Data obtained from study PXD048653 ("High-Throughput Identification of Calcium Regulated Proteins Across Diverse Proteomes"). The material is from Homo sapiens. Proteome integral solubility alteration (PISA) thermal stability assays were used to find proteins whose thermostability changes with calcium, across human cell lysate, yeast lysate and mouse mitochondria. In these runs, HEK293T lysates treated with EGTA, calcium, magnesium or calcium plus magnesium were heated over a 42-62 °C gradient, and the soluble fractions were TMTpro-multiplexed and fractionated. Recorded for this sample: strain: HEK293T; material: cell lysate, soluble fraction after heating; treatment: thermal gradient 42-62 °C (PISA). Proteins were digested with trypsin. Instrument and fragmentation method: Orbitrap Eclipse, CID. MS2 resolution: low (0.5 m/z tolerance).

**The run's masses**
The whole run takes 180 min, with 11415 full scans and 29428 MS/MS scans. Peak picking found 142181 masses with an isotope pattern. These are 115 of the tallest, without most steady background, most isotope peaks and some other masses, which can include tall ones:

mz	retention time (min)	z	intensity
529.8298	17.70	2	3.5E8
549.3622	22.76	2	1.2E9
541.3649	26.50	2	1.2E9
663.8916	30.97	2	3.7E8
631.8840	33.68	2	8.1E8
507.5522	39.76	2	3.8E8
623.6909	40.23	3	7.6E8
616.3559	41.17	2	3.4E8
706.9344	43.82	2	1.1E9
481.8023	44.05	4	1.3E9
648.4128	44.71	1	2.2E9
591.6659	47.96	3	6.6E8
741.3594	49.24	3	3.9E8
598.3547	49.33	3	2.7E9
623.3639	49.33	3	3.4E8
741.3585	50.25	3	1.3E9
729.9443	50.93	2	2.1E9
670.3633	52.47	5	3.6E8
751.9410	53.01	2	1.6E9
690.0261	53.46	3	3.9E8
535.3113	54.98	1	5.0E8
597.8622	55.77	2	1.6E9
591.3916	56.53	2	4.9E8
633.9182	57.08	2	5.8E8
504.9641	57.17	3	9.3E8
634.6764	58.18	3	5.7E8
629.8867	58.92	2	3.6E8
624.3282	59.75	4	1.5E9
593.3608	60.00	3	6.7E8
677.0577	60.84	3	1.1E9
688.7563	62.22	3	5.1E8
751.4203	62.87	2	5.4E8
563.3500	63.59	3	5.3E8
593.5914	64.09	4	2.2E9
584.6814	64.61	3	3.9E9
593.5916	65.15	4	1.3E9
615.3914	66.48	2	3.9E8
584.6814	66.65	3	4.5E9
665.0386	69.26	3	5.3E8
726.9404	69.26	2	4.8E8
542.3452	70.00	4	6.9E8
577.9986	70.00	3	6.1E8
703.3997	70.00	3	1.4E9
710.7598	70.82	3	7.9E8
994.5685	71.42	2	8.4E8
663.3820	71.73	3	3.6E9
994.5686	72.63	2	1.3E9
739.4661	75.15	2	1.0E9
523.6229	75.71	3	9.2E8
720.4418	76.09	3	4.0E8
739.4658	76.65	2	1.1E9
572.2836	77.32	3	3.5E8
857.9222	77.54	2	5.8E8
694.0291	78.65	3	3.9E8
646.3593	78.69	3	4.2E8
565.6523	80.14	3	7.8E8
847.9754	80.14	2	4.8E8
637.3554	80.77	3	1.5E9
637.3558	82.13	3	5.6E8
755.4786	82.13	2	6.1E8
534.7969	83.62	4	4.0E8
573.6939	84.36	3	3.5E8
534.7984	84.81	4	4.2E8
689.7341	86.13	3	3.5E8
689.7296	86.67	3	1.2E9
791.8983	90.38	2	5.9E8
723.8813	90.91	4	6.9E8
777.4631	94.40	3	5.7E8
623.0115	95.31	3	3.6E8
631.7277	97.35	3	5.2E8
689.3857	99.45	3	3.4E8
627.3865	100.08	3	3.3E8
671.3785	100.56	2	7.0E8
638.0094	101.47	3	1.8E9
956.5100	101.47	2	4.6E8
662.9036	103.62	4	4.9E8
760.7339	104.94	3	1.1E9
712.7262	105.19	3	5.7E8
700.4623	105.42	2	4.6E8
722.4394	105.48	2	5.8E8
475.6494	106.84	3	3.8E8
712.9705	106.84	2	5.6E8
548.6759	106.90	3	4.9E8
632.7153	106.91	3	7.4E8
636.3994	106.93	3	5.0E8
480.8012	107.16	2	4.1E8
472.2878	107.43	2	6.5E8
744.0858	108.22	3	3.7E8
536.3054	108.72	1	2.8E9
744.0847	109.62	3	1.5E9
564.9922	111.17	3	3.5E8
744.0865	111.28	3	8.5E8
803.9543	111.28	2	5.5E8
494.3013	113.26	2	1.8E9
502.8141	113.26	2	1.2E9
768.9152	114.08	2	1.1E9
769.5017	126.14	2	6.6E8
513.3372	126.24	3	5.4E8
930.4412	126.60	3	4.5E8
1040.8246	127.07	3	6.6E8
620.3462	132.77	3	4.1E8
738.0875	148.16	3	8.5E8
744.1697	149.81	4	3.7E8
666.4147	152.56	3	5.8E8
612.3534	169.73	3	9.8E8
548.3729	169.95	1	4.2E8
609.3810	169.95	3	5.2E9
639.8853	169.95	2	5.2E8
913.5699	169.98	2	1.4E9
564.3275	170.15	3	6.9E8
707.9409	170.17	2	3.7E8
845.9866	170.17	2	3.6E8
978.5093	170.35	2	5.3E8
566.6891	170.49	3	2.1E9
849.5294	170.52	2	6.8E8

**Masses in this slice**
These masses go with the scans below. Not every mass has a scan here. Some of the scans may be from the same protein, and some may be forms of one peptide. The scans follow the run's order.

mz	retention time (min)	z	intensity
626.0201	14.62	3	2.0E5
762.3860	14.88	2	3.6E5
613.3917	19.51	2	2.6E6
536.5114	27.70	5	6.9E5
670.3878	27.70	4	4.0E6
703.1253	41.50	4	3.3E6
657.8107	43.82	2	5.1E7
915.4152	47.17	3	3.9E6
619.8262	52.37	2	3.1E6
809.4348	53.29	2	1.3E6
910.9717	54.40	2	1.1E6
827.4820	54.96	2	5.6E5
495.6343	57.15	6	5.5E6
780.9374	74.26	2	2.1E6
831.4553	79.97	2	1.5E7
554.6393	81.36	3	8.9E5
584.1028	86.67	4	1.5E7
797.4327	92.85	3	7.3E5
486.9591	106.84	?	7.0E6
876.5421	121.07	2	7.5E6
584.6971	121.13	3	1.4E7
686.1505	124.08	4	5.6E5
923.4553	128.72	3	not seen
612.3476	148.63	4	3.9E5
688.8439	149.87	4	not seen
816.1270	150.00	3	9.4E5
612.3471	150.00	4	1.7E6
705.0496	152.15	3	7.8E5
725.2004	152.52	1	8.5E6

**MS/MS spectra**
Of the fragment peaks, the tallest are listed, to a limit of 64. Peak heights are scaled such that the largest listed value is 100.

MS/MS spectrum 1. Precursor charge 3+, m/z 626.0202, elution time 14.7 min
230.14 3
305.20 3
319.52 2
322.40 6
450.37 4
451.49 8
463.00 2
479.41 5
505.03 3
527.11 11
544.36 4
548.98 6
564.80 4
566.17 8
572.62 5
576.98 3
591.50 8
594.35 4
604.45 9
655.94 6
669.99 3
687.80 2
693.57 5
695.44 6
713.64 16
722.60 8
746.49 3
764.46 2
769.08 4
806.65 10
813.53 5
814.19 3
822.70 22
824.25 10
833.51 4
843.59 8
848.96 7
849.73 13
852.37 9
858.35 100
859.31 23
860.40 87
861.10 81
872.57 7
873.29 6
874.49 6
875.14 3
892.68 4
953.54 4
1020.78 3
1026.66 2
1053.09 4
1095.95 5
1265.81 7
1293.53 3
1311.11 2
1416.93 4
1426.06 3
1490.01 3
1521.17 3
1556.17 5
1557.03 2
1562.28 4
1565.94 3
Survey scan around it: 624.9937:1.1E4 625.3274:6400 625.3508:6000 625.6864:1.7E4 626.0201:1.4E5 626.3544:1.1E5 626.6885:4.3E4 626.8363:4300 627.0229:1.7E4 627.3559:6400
Matched peaks:
451.49 → y1 +K(+304.21)
566.17 → y2 +D
695.44 → y3 +E
824.25 → y4 +E
953.54 → y5 +E
693.57 → y6^2+ +K(+304.21)
527.11 → b4^2+
591.50 → b5^2+ +E
655.94 → b6^2+ +E
713.64 → b7^2+ +D
Proposed sequence: (+304.21)-GEK(+304.21)EEEDK(+304.21), probability 0.90

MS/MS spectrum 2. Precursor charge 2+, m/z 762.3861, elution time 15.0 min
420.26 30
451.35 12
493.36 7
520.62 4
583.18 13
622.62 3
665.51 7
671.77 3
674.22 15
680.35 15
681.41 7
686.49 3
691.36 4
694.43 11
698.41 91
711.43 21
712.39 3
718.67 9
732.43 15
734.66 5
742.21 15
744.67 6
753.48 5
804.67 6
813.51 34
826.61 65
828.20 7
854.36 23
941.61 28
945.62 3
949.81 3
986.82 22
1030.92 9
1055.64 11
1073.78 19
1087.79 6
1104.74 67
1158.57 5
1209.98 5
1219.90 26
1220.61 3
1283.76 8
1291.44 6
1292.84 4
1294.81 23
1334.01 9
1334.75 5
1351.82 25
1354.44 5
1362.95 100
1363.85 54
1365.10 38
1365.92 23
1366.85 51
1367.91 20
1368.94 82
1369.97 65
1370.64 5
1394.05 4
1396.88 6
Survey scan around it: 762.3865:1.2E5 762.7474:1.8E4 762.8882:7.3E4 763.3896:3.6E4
Matched peaks:
451.35 → y1 +K(+304.21)
698.41 → y3 +C(+57.02)S
813.51 → y4 +D
941.61 → y5 +Q
1104.74 → y6 +Y
420.26 → b1 +(+304.21)-D
583.18 → b2 +Y
711.43 → b3 +Q
826.61 → b4 +D
1073.78 → b6 +C(+57.02)S
694.43 → b3-NH3
1055.64 → b6-H2O
753.48 → p-H2O^2+
712.39 → b3 iso1
Proposed sequence: (+304.21)-DYQDC(+57.02)SK(+304.21), probability 0.99

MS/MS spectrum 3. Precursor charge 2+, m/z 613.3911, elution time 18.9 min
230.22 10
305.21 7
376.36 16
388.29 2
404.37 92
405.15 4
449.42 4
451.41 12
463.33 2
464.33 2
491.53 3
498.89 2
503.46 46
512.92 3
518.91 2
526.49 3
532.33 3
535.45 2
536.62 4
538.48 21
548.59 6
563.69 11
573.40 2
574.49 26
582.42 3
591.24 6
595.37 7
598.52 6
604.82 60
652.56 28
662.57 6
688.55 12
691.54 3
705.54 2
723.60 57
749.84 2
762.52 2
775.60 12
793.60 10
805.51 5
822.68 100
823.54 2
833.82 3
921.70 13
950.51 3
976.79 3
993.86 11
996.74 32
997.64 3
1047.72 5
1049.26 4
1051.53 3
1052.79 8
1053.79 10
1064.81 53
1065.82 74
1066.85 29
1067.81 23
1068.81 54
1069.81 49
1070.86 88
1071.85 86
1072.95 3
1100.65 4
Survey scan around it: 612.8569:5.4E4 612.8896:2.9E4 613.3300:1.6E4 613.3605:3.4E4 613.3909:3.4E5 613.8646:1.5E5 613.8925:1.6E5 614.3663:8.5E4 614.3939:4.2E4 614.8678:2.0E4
Matched peaks: no assignments
Proposed sequence: none found

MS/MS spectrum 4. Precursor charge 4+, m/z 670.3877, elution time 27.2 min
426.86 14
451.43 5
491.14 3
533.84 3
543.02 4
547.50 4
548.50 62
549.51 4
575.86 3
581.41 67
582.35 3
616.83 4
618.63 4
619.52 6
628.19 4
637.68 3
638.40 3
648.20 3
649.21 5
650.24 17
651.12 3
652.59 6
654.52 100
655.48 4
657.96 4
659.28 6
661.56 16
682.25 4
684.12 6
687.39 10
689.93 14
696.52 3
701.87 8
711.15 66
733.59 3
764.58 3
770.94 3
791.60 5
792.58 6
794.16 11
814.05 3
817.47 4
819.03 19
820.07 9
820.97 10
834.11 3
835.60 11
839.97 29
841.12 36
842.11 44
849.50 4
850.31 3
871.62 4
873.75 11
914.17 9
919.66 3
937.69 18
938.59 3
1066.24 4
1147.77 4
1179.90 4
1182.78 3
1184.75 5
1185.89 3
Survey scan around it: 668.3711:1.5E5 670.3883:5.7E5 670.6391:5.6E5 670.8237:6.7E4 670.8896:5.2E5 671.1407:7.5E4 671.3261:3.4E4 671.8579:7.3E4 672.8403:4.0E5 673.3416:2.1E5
Matched peaks:
451.43 → y1 +K(+304.21)
548.50 → y2 +P
619.52 → y3 +A
733.59 → y4 +N
937.69 → y6 +GM(+15.99)
792.58 → y9^2+ +K(+304.21)VD
914.17 → y11^2+ +EN
426.86 → b2^2+ +(+304.21)-K(+304.21)D
814.05 → b6^2+
871.62 → b7^2+ +D
581.41 → b7^3+
1066.24 → b11^2+
711.15 → b11^3+
835.60 → b2-NH3
549.51 → y2 iso1
938.59 → y6 iso1
Proposed sequence: (+304.21)-K(+304.21)DENK(+304.21)VDGM(+15.99)NAPK(+304.21), probability 0.99

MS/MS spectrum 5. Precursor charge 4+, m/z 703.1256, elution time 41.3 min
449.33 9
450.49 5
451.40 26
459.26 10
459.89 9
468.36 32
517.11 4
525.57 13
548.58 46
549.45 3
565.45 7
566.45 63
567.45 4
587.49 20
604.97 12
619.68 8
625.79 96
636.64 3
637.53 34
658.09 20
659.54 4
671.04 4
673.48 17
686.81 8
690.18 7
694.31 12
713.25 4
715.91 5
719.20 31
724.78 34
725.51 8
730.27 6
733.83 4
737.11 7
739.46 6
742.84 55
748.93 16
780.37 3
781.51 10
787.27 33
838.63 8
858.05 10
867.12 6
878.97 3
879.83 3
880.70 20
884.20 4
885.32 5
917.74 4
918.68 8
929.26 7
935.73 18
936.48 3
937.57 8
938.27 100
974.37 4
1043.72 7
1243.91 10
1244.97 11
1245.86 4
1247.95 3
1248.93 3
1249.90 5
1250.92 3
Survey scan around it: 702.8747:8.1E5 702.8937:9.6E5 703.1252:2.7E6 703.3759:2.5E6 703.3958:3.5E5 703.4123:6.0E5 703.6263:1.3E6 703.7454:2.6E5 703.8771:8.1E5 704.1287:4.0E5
Matched peaks:
451.40 → y1 +K(+304.21)
566.45 → y2 +D
637.53 → y3 +A
838.63 → y5 +NS
935.73 → y6 +P
468.36 → y6^2+
858.05 → y13^2+
548.58 → b4^2+
604.97 → b5^2+ +I
673.48 → b6^2+ +H
525.57 → b8^3+ +LD
880.70 → b10^2+ +AD
587.49 → b10^3+
938.27 → b11^2+ +D
625.79 → b11^3+
658.09 → b12^3+ +P
1043.72 → b13^2+ +N
725.51 → b14^3+ +S
748.93 → b15^3+ +A
918.68 → y6-NH3
787.27 → b16^3+ or b8^2+
567.45 → y2 iso1
Proposed sequence: (+304.21)-EK(+304.21)NDIHLDADDPNSADK(+304.21), probability 0.99

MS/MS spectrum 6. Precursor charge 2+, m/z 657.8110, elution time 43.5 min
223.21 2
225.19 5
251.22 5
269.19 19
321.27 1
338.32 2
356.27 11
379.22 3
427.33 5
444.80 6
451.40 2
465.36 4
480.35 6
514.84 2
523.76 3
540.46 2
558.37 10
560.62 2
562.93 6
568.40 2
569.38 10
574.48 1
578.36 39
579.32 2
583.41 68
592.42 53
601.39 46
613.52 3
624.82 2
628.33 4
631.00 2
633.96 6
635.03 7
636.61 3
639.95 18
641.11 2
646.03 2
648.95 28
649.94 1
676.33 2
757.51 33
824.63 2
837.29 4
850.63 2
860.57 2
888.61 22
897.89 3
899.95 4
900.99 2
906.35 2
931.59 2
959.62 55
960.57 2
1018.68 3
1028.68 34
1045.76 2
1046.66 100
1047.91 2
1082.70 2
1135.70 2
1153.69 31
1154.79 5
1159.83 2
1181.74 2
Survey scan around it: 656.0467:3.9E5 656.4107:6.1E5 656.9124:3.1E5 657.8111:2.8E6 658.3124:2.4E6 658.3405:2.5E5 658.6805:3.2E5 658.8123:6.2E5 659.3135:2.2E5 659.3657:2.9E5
Matched peaks:
269.19 → y2 +HL
356.27 → y3 +S
427.33 → y4 +A
558.37 → y5 +M
850.63 → y7 +YE
465.36 → b1 +(+304.21)-C(+57.02)
628.33 → b2 +Y
757.51 → b3 +E
888.61 → b4 +M
959.62 → b5 +A
1046.66 → b6 +S
592.42 → b7^2+ +H
251.22 → y2-H2O
338.32 → y3-H2O
1028.68 → b6-H2O
931.59 → a5
648.95 → p-H2O^2+
960.57 → b5 iso1
Proposed sequence: (+304.21)-C(+57.02)YEMASHL, probability 0.99

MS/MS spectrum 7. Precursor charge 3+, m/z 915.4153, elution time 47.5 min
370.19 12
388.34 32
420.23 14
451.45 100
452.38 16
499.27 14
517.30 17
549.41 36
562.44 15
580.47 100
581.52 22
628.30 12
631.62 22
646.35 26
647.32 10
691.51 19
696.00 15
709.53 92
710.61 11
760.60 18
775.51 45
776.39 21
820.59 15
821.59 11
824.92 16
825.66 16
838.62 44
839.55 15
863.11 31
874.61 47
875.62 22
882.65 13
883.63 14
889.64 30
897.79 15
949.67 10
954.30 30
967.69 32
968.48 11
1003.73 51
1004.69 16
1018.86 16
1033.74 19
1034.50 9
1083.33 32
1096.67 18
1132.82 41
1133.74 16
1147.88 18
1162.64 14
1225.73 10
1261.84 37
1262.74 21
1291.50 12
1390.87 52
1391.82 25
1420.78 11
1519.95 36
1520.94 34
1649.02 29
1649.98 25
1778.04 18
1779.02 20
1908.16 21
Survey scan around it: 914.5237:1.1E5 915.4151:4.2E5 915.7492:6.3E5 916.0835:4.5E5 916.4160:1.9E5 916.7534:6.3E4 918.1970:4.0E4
Matched peaks:
451.45 → y1 +K(+304.21)
580.47 → y2 +E
709.53 → y3 +E
838.62 → y4 +E
967.69 → y5 +E
1096.67 → y6 +E
1225.73 → y7 +E
549.41 → b2 +(+304.21)-DE
646.35 → b3 +P
775.51 → b4 +E
388.34 → b4^2+
874.61 → b5 +V
1003.73 → b6 +E
1132.82 → b7 +E
1261.84 → b8 +E
631.62 → b8^2+
1390.87 → b9 +E
696.00 → b9^2+
1519.95 → b10 +E
760.60 → b10^2+
824.92 → b11^2+ +E
1778.04 → b12 +E
889.64 → b12^2+
954.30 → b13^2+ +E
1018.86 → b14^2+ +E
1083.33 → b15^2+ +E
1147.88 → b16^2+ +E
562.44 → y2-H2O
691.51 → y3-H2O
820.59 → y4-H2O
949.67 → y5-H2O
452.38 → y1 iso1
581.52 → y2 iso1
647.32 → b3 iso1
710.61 → y3 iso1
776.39 → b4 iso1
839.55 → y4 iso1
875.62 → b5 iso1
1004.69 → b6 iso1
1133.74 → b7 iso1
1262.74 → b8 iso1
1391.82 → b9 iso1
1520.94 → b10 iso1
1779.02 → b12 iso1
Proposed sequence: (+304.21)-DEPEVEEEEEEEEEEEK(+304.21), probability 0.99

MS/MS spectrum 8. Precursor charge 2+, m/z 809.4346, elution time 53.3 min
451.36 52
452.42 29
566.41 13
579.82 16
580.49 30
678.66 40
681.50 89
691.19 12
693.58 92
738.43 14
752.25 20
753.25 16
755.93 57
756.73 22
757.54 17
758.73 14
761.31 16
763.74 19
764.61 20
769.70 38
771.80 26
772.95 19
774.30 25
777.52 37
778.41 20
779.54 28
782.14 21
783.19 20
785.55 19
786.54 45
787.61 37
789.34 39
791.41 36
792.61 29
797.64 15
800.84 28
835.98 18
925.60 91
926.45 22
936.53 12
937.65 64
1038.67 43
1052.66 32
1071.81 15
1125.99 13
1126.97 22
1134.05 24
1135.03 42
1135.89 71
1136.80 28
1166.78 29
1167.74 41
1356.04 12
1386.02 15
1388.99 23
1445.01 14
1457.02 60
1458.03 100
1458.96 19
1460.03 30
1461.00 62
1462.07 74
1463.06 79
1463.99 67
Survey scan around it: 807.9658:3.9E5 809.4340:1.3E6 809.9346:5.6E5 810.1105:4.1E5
Matched peaks:
451.36 → y1 +K(+304.21)
580.49 → y2 +E
693.58 → y3 +I
937.65 → y5 +ED
1052.66 → y6 +D
1166.78 → y7 +N
452.42 → b1 +(+304.21)-F
566.41 → b2 +N
681.50 → b3 +D
925.60 → b5 +ED
1038.67 → b6 +I
1167.74 → b7 +E
800.84 → p-H2O^2+
926.45 → b5 iso1
Proposed sequence: (+304.21)-FNDEDIEK(+304.21), probability 0.98

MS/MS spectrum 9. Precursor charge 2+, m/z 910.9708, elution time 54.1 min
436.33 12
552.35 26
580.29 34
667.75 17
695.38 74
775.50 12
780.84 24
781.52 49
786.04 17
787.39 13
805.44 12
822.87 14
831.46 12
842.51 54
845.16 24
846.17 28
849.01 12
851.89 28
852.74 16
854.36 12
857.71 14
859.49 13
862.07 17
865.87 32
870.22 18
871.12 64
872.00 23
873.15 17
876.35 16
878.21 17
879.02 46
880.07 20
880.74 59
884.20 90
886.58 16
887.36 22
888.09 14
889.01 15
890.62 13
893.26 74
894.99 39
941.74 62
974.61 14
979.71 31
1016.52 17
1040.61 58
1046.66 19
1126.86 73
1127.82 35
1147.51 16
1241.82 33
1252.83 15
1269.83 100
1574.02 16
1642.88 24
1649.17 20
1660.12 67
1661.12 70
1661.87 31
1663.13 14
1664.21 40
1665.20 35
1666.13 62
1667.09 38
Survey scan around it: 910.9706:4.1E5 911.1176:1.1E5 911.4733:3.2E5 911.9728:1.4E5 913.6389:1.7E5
Matched peaks:
781.52 → y4
880.74 → y5 +V
979.71 → y6 +V
1126.86 → y7 +F
1241.82 → y8 +D
580.29 → b2 +(+304.21)-C(+57.02)D
695.38 → b3 +D
842.51 → b4 +F
1040.61 → b6 +VV
1269.83 → b8 +ND
552.35 → a2 or y2
1127.82 → y7 iso1
Proposed sequence: (+304.21)-C(+57.02)DDFVVNDTK(+304.21), probability 0.99

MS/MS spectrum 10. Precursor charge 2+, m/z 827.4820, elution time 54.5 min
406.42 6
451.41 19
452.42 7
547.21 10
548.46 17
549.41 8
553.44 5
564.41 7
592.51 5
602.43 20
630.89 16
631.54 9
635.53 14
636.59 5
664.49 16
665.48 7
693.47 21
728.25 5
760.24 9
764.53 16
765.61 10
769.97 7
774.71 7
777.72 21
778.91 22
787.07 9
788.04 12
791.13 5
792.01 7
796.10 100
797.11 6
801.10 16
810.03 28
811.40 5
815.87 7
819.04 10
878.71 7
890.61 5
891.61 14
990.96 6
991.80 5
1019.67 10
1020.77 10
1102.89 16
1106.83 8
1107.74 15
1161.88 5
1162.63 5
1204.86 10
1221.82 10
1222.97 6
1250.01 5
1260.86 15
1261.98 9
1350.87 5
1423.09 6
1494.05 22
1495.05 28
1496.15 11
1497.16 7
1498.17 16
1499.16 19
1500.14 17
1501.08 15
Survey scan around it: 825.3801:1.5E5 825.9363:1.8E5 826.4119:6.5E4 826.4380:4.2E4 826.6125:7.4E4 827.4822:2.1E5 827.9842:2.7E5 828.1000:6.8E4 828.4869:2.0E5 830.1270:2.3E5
Matched peaks:
451.41 → y1 +K(+304.21)
548.46 → y2 +P
635.53 → y3 +S
764.53 → y4 +E
406.42 → b1 +(+304.21)-T
664.49 → b3 +EE
890.61 → b5 +LI
1019.67 → b6 +E
1106.83 → b7 +S
452.42 → y1 iso1
665.48 → b3 iso1
765.61 → y4 iso1
Proposed sequence: (+304.21)-TEELIESPK(+304.21), probability 0.99

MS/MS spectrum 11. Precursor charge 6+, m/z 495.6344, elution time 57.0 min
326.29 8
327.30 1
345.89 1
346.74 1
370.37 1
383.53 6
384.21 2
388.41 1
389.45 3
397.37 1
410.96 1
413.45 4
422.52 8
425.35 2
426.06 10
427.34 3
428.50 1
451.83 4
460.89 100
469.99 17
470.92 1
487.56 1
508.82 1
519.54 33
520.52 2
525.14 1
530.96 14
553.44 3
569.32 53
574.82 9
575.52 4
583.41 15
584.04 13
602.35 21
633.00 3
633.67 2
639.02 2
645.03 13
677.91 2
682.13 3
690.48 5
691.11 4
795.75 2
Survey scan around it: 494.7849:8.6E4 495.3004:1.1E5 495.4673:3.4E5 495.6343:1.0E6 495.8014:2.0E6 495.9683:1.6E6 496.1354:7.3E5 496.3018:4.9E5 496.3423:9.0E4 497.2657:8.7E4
Matched peaks:
469.99 → y7^2+
519.54 → y8^2+ +V
583.41 → y9^2+ +Q
633.00 → y10^2+ +V
460.89 → y11^3+ +D
530.96 → y13^3+ +PI
426.06 → b2^2+ +(+304.21)-LK(+304.21)
602.35 → b8^3+
645.03 → b9^3+ +Q
569.32 → y4-H2O
Proposed sequence: (+304.21)-LK(+304.21)PK(+304.21)PIDVQVITHHM(+15.99)QR, probability 0.90

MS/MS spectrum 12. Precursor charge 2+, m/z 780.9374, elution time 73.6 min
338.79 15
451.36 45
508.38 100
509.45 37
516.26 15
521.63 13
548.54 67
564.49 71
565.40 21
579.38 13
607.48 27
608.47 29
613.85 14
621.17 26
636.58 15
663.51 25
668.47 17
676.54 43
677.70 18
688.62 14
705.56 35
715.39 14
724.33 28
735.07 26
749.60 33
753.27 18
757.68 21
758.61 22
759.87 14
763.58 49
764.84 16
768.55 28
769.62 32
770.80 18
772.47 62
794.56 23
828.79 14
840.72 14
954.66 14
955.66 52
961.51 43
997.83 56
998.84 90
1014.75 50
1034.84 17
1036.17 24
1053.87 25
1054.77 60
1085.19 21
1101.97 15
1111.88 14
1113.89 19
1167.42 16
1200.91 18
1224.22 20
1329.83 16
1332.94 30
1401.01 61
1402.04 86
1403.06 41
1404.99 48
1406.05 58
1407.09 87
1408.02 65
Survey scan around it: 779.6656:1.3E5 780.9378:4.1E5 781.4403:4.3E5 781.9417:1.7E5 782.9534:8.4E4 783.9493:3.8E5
Matched peaks:
451.36 → y1 +K(+304.21)
508.38 → y2 +G
607.48 → y3 +V
997.83 → y6 +GFW
564.49 → b3 +(+304.21)-GSD
768.55 → b5 +GF
954.66 → b6 +W
509.45 → y2 iso1
565.40 → b3 iso1
Proposed sequence: (+304.21)-GSDGFWVGK(+304.21), probability 0.99

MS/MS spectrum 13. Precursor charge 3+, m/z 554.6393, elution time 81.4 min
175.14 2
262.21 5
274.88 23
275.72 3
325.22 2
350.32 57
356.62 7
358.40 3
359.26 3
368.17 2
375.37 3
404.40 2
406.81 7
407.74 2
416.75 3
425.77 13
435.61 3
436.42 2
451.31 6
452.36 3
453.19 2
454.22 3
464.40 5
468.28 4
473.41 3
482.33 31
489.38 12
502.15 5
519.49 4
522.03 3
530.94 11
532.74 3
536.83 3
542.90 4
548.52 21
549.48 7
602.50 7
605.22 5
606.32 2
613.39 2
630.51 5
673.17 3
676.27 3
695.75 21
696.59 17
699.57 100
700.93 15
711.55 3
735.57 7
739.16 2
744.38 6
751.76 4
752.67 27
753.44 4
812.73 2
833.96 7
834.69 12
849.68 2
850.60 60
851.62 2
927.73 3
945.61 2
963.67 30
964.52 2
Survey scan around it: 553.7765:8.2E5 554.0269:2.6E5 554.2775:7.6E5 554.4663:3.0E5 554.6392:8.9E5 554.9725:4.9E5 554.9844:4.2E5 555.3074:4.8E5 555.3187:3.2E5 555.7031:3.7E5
Matched peaks:
262.21 → y2 +SR
375.37 → y3 +I
489.38 → y4 +N
602.50 → y5 +L
699.57 → y6 +P
350.32 → y6^2+
812.73 → y7 +L
406.81 → y7^2+
927.73 → y8 +D
464.40 → y8^2+
404.40 → b1 +(+304.21)-V
519.49 → b2 +D
735.57 → b4 +SE
850.60 → b5 +D
425.77 → b5^2+
963.67 → b6 +L
482.33 → b6^2+
530.94 → b7^2+ +P
700.93 → b10^2+ +LNI
473.41 → b6-H2O^2+
851.62 → b5 iso1
964.52 → b6 iso1
Proposed sequence: (+304.21)-VDSEDLPLNISR, probability 0.85 or (+304.21)-VDSEDIPLNLSR, probability 0.15

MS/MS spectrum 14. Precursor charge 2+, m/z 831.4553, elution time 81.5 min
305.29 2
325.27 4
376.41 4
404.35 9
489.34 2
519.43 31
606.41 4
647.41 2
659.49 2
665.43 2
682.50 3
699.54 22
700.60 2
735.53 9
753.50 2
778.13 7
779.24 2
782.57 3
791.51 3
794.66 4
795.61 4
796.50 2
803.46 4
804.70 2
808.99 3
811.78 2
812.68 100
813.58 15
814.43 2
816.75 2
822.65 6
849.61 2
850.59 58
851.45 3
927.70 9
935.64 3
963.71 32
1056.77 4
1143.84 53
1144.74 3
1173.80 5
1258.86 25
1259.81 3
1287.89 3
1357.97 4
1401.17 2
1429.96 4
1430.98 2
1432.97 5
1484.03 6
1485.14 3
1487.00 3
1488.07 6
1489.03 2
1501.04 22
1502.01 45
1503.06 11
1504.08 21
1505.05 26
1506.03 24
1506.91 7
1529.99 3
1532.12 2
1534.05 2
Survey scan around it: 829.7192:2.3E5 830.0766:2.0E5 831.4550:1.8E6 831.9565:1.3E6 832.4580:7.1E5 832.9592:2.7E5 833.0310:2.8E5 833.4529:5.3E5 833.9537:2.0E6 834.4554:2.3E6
Same neutral mass as scan 13, in a different charge state and at about the same time. Recurring here: that scan's b2, b4, b5, b6, y4, y6, y7 and y8.
Matched peaks:
489.34 → y4
699.54 → y6 +PL
812.68 → y7 +L
927.70 → y8 +D
1056.77 → y9 +E
1143.84 → y10 +S
1258.86 → y11 +D
404.35 → b1 +(+304.21)-V
519.43 → b2 +D
606.41 → b3 +S
735.53 → b4 +E
850.59 → b5 +D
963.71 → b6 +L
1173.80 → b8 +PL
1287.89 → b9 +N
1488.07 → b11 +IS
682.50 → y6-NH3
794.66 → y7-H2O
376.41 → a1
935.64 → a6
700.60 → y6 iso1
813.58 → y7 iso1
851.45 → b5 iso1
1144.74 → y10 iso1
1489.03 → b11 iso1
Proposed sequence: (+304.21)-VDSEDLPLNISR, probability 0.85 or (+304.21)-VDSEDIPLNLSR, probability 0.15

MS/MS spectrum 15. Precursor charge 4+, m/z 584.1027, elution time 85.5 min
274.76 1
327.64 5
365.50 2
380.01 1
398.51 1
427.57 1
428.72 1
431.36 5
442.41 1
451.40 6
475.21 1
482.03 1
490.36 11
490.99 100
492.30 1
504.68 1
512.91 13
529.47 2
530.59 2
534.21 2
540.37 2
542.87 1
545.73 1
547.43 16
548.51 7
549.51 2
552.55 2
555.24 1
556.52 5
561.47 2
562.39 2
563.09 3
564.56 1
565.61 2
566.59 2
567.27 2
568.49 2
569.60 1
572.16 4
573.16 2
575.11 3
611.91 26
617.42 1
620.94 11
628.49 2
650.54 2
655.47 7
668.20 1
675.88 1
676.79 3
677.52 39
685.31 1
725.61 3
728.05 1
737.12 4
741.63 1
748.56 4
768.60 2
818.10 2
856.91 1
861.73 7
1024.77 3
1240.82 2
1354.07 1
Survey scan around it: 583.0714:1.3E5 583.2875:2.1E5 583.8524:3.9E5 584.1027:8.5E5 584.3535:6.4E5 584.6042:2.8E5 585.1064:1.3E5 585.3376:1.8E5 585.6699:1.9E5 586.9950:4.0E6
Matched peaks:
451.40 → y1 +K(+304.21)
490.99 → y3^2+ +PK(+304.21)
655.47 → y6^2+ +SEI
737.12 → y7^2+ +Y
529.47 → y8^3+ +L
567.27 → y9^3+ +L
748.56 → b4
861.73 → b5 +L
1024.77 → b6 +Y
512.91 → b6^2+
556.52 → b7^2+ +S
1240.82 → b8 +E
620.94 → b8^2+
677.52 → b9^2+ +I
547.43 → b7-H2O^2+ or y4^2+
611.91 → b8-H2O^2+ or y5^2+
Proposed sequence: (+304.21)-ENSLLYSEIPK(+304.21)K(+304.21), probability 0.99

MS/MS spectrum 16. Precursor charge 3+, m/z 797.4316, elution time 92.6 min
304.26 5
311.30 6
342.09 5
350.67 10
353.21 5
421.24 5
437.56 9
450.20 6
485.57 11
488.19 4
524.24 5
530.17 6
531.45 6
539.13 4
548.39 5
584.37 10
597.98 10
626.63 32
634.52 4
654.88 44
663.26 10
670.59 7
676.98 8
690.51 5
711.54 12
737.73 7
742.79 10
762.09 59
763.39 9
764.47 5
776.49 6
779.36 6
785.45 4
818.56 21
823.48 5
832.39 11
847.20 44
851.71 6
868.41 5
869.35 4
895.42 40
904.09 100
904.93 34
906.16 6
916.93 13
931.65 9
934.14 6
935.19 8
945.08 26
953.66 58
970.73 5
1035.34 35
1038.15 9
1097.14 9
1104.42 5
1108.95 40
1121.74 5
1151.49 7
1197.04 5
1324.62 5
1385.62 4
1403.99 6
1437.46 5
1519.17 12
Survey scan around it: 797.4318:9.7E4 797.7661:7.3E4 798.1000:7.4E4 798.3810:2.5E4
Matched peaks:
634.52 → y5
597.98 → y7^2+ +QK(+304.21)
626.63 → y8^2+ +G
654.88 → y9^2+ +G
711.54 → y10^2+ +L
762.09 → y11^2+ +T
818.56 → y12^2+ +L
847.20 → y13^2+ +G
904.09 → y14^2+ +N
953.66 → y15^2+ +V
1035.34 → y16^2+ +Y
690.51 → y16^3+
584.37 → b5
868.41 → b8 +NGL
485.57 → b9^2+ +T
1324.62 → b13
663.26 → b13^2+
304.26 → b3-H2O
1108.95 → y17^2+ or b18^2+
Proposed sequence: SSFYVNGLTLGGQK(+304.21)C(+57.02)SVIR, probability 0.99

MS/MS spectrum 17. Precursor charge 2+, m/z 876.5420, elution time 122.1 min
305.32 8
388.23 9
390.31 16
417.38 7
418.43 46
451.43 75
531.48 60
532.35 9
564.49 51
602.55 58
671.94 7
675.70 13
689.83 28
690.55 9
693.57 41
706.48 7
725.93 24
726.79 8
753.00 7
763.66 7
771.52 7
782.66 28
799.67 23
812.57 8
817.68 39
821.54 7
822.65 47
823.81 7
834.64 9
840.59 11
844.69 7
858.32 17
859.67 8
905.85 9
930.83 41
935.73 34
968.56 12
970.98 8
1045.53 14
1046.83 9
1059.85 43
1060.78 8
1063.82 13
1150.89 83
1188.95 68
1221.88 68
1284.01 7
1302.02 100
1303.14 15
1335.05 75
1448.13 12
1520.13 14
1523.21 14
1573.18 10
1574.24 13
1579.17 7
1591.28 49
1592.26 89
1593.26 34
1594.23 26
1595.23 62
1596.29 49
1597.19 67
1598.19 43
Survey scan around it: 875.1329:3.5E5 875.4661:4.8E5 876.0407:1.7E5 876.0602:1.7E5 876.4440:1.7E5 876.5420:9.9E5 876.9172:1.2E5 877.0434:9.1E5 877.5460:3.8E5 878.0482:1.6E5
Matched peaks:
451.43 → y1 +K(+304.21)
564.49 → y2 +I
693.57 → y3 +E
822.65 → y4 +E
935.73 → y5 +L
1063.82 → y6 +Q
1150.89 → y7 +S
1221.88 → y8 +A
1335.05 → y9 +L
418.43 → b1 +(+304.21)-L
531.48 → b2 +L
602.55 → b3 +A
689.83 → b4 +S
817.68 → b5 +Q
930.83 → b6 +L
1059.85 → b7 +E
1188.95 → b8 +E
1302.02 → b9 +I
675.70 → y3-H2O
1046.83 → y6-NH3
799.67 → b5-H2O
1284.01 → b9-H2O
390.31 → a1
532.35 → b2 iso1
823.81 → y4 iso1
1060.78 → b7 iso1
1303.14 → b9 iso1
Proposed sequence: (+304.21)-LLASQLEEIK(+304.21), probability 0.99

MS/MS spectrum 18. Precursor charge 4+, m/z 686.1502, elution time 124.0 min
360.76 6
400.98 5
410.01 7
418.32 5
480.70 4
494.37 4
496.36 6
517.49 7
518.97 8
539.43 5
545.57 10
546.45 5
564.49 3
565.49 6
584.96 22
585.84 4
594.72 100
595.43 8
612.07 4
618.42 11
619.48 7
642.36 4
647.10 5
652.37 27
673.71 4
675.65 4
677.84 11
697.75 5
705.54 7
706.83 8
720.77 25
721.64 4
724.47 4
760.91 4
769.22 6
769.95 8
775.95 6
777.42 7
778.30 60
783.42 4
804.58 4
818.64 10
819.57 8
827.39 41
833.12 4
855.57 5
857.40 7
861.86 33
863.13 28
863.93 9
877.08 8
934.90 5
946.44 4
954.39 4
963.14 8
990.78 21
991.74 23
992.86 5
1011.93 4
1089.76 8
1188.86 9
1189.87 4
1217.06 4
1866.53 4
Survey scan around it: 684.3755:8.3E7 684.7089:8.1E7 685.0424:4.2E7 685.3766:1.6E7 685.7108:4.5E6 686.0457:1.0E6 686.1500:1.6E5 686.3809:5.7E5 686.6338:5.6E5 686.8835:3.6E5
Matched peaks:
564.49 → y2 +LK(+304.21)
991.74 → y6
594.72 → y8^2+ +PV
827.39 → y12^2+
584.96 → y13^3+ +V
517.49 → b2 +(+304.21)-LV
618.42 → b3 +T
705.54 → b4 +S
818.64 → b5 +I
990.78 → b7 +GD
1089.76 → b8 +V
545.57 → b8^2+
1188.86 → b9 +V
778.30 → b12^2+ +NHD
1011.93 → b17^2+
652.37 → b10^2+ or y9^2+
720.77 → y10^2+ or b11^2+
992.86 → y6 iso1
1189.87 → b9 iso1
Proposed sequence: (+304.21)-LVTSIGDVVNHDPVVGDRLK(+304.21), probability 0.99

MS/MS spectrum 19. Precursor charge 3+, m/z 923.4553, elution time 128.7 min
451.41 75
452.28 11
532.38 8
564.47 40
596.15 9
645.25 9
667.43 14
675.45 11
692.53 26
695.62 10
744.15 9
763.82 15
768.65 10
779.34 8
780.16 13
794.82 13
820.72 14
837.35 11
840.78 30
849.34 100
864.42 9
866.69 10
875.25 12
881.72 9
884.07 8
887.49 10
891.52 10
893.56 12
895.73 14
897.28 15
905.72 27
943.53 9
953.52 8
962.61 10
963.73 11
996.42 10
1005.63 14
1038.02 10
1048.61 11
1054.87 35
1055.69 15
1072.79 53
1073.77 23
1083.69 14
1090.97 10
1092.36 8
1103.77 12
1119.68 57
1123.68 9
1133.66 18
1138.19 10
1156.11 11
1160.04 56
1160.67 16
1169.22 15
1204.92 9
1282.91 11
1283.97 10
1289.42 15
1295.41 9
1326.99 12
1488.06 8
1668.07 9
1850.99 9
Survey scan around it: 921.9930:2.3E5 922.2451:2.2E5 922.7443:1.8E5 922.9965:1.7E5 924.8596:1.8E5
Matched peaks:
451.41 → y1 +K(+304.21)
564.47 → y2 +L
692.53 → y3 +Q
820.72 → y4 +Q
744.15 → y9^2+
849.34 → y11^2+ +PI
1282.91 → y18^2+
532.38 → b5
943.53 → b8 +YM(+15.99)T
1072.79 → b9 +E
763.82 → b13^2+
675.45 → y3-NH3
667.43 → a6
452.28 → y1 iso1
1073.77 → b9 iso1
Proposed sequence: GFEVVYM(+15.99)TEPIDEYC(+57.02)VQQLK(+304.21), probability 0.99

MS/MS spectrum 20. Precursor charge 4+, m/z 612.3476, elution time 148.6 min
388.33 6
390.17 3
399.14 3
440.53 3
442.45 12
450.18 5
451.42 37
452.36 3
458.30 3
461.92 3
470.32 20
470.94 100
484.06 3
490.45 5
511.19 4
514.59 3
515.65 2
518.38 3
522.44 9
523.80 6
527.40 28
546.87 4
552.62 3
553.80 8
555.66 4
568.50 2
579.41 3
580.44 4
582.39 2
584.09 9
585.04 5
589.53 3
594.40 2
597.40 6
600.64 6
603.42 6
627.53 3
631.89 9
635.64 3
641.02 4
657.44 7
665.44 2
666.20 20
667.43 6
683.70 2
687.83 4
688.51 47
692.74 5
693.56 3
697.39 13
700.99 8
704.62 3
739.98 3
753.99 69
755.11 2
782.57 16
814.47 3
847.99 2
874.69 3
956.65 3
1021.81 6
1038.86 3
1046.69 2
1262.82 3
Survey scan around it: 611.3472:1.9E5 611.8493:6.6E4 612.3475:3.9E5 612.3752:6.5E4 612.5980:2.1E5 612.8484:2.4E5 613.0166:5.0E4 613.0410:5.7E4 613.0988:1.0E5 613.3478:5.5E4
Matched peaks:
451.42 → y1 +K(+304.21)
442.45 → y2^2+ +K(+304.21)
470.94 → y3^2+ +G
527.40 → y4^2+ +L
584.09 → y5^2+ +L
627.53 → y6^2+ +S
700.99 → y7^2+ +F
874.69 → y10^2+ +DTM
814.47 → b4
697.39 → b9^2+
753.99 → b10^2+ +L
782.57 → b11^2+ +G
631.89 → b8-H2O^2+
688.51 → b9-H2O^2+
452.36 → y1 iso1
Proposed sequence: (+304.21)-C(+57.02)YADTMFSLLGK(+304.21)K(+304.21), probability 0.99

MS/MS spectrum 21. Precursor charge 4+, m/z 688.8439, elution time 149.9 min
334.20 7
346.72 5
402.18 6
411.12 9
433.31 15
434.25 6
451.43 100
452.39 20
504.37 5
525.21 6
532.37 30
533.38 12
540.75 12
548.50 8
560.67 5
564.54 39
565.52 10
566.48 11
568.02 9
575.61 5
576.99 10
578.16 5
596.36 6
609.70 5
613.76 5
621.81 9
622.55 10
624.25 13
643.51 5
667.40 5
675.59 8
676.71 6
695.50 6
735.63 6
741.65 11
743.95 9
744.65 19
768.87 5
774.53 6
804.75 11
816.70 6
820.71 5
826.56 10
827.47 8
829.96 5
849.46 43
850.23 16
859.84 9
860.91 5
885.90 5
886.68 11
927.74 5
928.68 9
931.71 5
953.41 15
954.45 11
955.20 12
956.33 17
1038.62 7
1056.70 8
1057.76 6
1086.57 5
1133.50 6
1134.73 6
Against scan 19, the neutral mass is about 16.00 Da lighter. Shared peaks include scan 19's b5, y1, y2, y4 and y9^2+. Moved by the same mass: that scan's b9 to 1056.70.
Matched peaks:
451.43 → y1 +K(+304.21)
564.54 → y2 +L
820.71 → y4 +QQ
411.12 → y4^2+
743.95 → y9^2+
334.20 → b3 +GFE
433.31 → b4 +V
532.37 → b5 +V
695.50 → b6 +Y
826.56 → b7 +M
1056.70 → b9 +TE
675.59 → y3-NH3
955.20 → y13-H2O^2+
1038.62 → b9-H2O
504.37 → a5
667.40 → a6
434.25 → b4 iso1
452.39 → y1 iso1
533.38 → b5 iso1
565.52 → y2 iso1
1057.76 → b9 iso1
Proposed sequence: GFEVVYMTEPIDEYC(+57.02)VQQLK(+304.21), probability 0.99

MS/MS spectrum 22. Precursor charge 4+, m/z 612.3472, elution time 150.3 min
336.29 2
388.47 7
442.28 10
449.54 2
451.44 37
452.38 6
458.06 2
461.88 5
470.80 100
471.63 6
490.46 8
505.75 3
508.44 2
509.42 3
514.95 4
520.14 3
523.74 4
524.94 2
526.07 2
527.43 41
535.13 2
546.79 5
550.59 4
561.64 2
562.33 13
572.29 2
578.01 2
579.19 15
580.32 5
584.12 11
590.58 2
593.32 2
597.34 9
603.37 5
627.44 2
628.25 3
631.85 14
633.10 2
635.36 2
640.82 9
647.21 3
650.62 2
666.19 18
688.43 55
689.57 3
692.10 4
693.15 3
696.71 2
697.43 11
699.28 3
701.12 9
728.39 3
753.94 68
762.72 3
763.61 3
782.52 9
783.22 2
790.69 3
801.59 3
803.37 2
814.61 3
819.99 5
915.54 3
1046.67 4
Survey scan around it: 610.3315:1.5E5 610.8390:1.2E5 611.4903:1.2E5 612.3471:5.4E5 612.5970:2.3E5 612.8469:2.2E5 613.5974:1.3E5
Same precursor as scan 20, but 2 min later. Shared peaks include scan 20's b11^2+, y1, y2^2+, y3^2+, y4^2+, y5^2+, y6^2+ and y7^2+.
Matched peaks:
451.44 → y1 +K(+304.21)
442.28 → y2^2+ +K(+304.21)
470.80 → y3^2+ +G
527.43 → y4^2+ +L
584.12 → y5^2+ +L
627.44 → y6^2+ +S
701.12 → y7^2+ +F
628.25 → b2 +(+304.21)-C(+57.02)Y
699.28 → b3 +A
915.54 → b5 +DT
597.34 → b7^2+ +MF
640.82 → b8^2+ +S
697.43 → b9^2+ +L
753.94 → b10^2+ +L
782.52 → b11^2+ +G
631.85 → b8-H2O^2+
688.43 → b9-H2O^2+
452.38 → y1 iso1
Proposed sequence: (+304.21)-C(+57.02)YADTMFSLLGK(+304.21)K(+304.21), probability 0.99

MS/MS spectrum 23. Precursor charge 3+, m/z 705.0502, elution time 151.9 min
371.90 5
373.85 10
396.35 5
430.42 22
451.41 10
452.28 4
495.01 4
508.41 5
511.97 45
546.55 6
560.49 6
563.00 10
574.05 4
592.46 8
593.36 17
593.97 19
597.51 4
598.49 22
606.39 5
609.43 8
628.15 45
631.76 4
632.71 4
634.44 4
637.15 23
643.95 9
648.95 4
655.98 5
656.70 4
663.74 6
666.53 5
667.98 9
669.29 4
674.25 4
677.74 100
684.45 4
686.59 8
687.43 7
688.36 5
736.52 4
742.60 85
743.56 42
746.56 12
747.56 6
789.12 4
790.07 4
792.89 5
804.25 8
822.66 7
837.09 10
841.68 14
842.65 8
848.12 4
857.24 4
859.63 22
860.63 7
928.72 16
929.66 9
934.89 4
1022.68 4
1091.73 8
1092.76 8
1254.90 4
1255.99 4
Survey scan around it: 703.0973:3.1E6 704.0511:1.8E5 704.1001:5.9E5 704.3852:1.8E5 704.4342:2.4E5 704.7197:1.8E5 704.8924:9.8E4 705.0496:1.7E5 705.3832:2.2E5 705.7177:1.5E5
Matched peaks:
742.60 → y6
371.90 → y6^2+
928.72 → y8 +SV
1091.73 → y9 +Y
628.15 → y10^2+ +Y
684.45 → y11^2+ +L
746.56 → b4
373.85 → b4^2+
859.63 → b5 +L
430.42 → b5^2+
1022.68 → b6 +Y
511.97 → b6^2+
593.36 → b7^2+ +Y
637.15 → b8^2+ +S
686.59 → b9^2+ +V
677.74 → b9-H2O^2+
841.68 → y7 or b5-H2O
743.56 → y6 iso1
747.56 → b4 iso1
860.63 → b5 iso1
929.66 → y8 iso1
Proposed sequence: (+304.21)-C(+57.02)PALLYYSVPVLEER, probability 0.99

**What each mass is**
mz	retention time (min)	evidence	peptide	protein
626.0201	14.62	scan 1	(+304.21)-GEK(+304.21)EEEDK(+304.21)	HSP90AB1 (or a close relative)
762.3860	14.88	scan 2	(+304.21)-DYQDC(+57.02)SK(+304.21)	SLC4A1AP
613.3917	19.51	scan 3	unlabelled	-
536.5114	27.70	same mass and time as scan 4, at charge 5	(+304.21)-K(+304.21)DENK(+304.21)VDGM(+15.99)NAPK(+304.21)	EIF4B
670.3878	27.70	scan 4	(+304.21)-K(+304.21)DENK(+304.21)VDGM(+15.99)NAPK(+304.21)	EIF4B
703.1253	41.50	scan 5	(+304.21)-EK(+304.21)NDIHLDADDPNSADK(+304.21)	SCAF11
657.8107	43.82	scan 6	(+304.21)-C(+57.02)YEMASHL	PFN1
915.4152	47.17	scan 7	(+304.21)-DEPEVEEEEEEEEEEEK(+304.21)	SLC4A1AP
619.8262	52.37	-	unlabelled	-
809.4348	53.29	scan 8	(+304.21)-FNDEDIEK(+304.21)	USP48
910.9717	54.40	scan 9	(+304.21)-C(+57.02)DDFVVNDTK(+304.21)	USP3
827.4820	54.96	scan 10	(+304.21)-TEELIESPK(+304.21)	SCAF11
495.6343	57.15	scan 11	(+304.21)-LK(+304.21)PK(+304.21)PIDVQVITHHM(+15.99)QR	ACTR3
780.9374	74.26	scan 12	(+304.21)-GSDGFWVGK(+304.21)	USP48
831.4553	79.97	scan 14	(+304.21)-VDSEDLPLNISR	HSP90AB1 (or a close relative)
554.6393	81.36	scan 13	(+304.21)-VDSEDLPLNISR	HSP90AB1 (or a close relative)
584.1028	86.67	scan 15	(+304.21)-ENSLLYSEIPK(+304.21)K(+304.21)	DPP9
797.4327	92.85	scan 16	SSFYVNGLTLGGQK(+304.21)C(+57.02)SVIR	PFN1
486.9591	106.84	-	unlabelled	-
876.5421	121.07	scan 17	(+304.21)-LLASQLEEIK(+304.21)	LUZP1
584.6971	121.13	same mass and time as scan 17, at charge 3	(+304.21)-LLASQLEEIK(+304.21)	LUZP1
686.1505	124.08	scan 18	(+304.21)-LVTSIGDVVNHDPVVGDRLK(+304.21)	PYGB
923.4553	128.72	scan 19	GFEVVYM(+15.99)TEPIDEYC(+57.02)VQQLK(+304.21)	HSP90AB1 (or a close relative)
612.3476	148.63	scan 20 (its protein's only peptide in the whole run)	(+304.21)-C(+57.02)YADTMFSLLGK(+304.21)K(+304.21)	TPMT (rests on one peptide)
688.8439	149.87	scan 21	GFEVVYMTEPIDEYC(+57.02)VQQLK(+304.21)	HSP90AB1 (or a close relative)
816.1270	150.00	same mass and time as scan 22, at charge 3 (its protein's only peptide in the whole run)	(+304.21)-C(+57.02)YADTMFSLLGK(+304.21)K(+304.21)	TPMT (rests on one peptide)
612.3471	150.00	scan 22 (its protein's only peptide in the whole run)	(+304.21)-C(+57.02)YADTMFSLLGK(+304.21)K(+304.21)	TPMT (rests on one peptide)
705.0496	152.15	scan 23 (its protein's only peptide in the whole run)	(+304.21)-C(+57.02)PALLYYSVPVLEER	MTERF2 (rests on one peptide)
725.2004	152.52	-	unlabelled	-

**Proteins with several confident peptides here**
- Scans 1, 13, 14, 19 and 21: 3 peptides of Heat shock protein HSP 90-beta (HSP90AB1, P08238). These scans cover residues 235-242, 381-392 and 507-526 of its 724 residues. Each could also come from a close relative.
- Scans 2 and 7: 2 peptides of Kanadaptin (SLC4A1AP, Q9BWU0). These scans cover residues 589-605 and 665-671 of its 742 residues.
- Scans 5 and 10: 2 peptides of Protein SCAF11 (SCAF11, Q99590). These scans cover residues 602-610 and 999-1015 of its 1463 residues.
- Scans 6 and 16: 2 peptides of Profilin-1 (PFN1, P07737). These scans cover residues 57-75 and 128-135 of its 140 residues.
- Scans 8 and 12: 2 peptides of Ubiquitin carboxyl-terminal hydrolase 48 (USP48, Q86UV5). These scans cover residues 369-376 and 588-596 of its 1035 residues.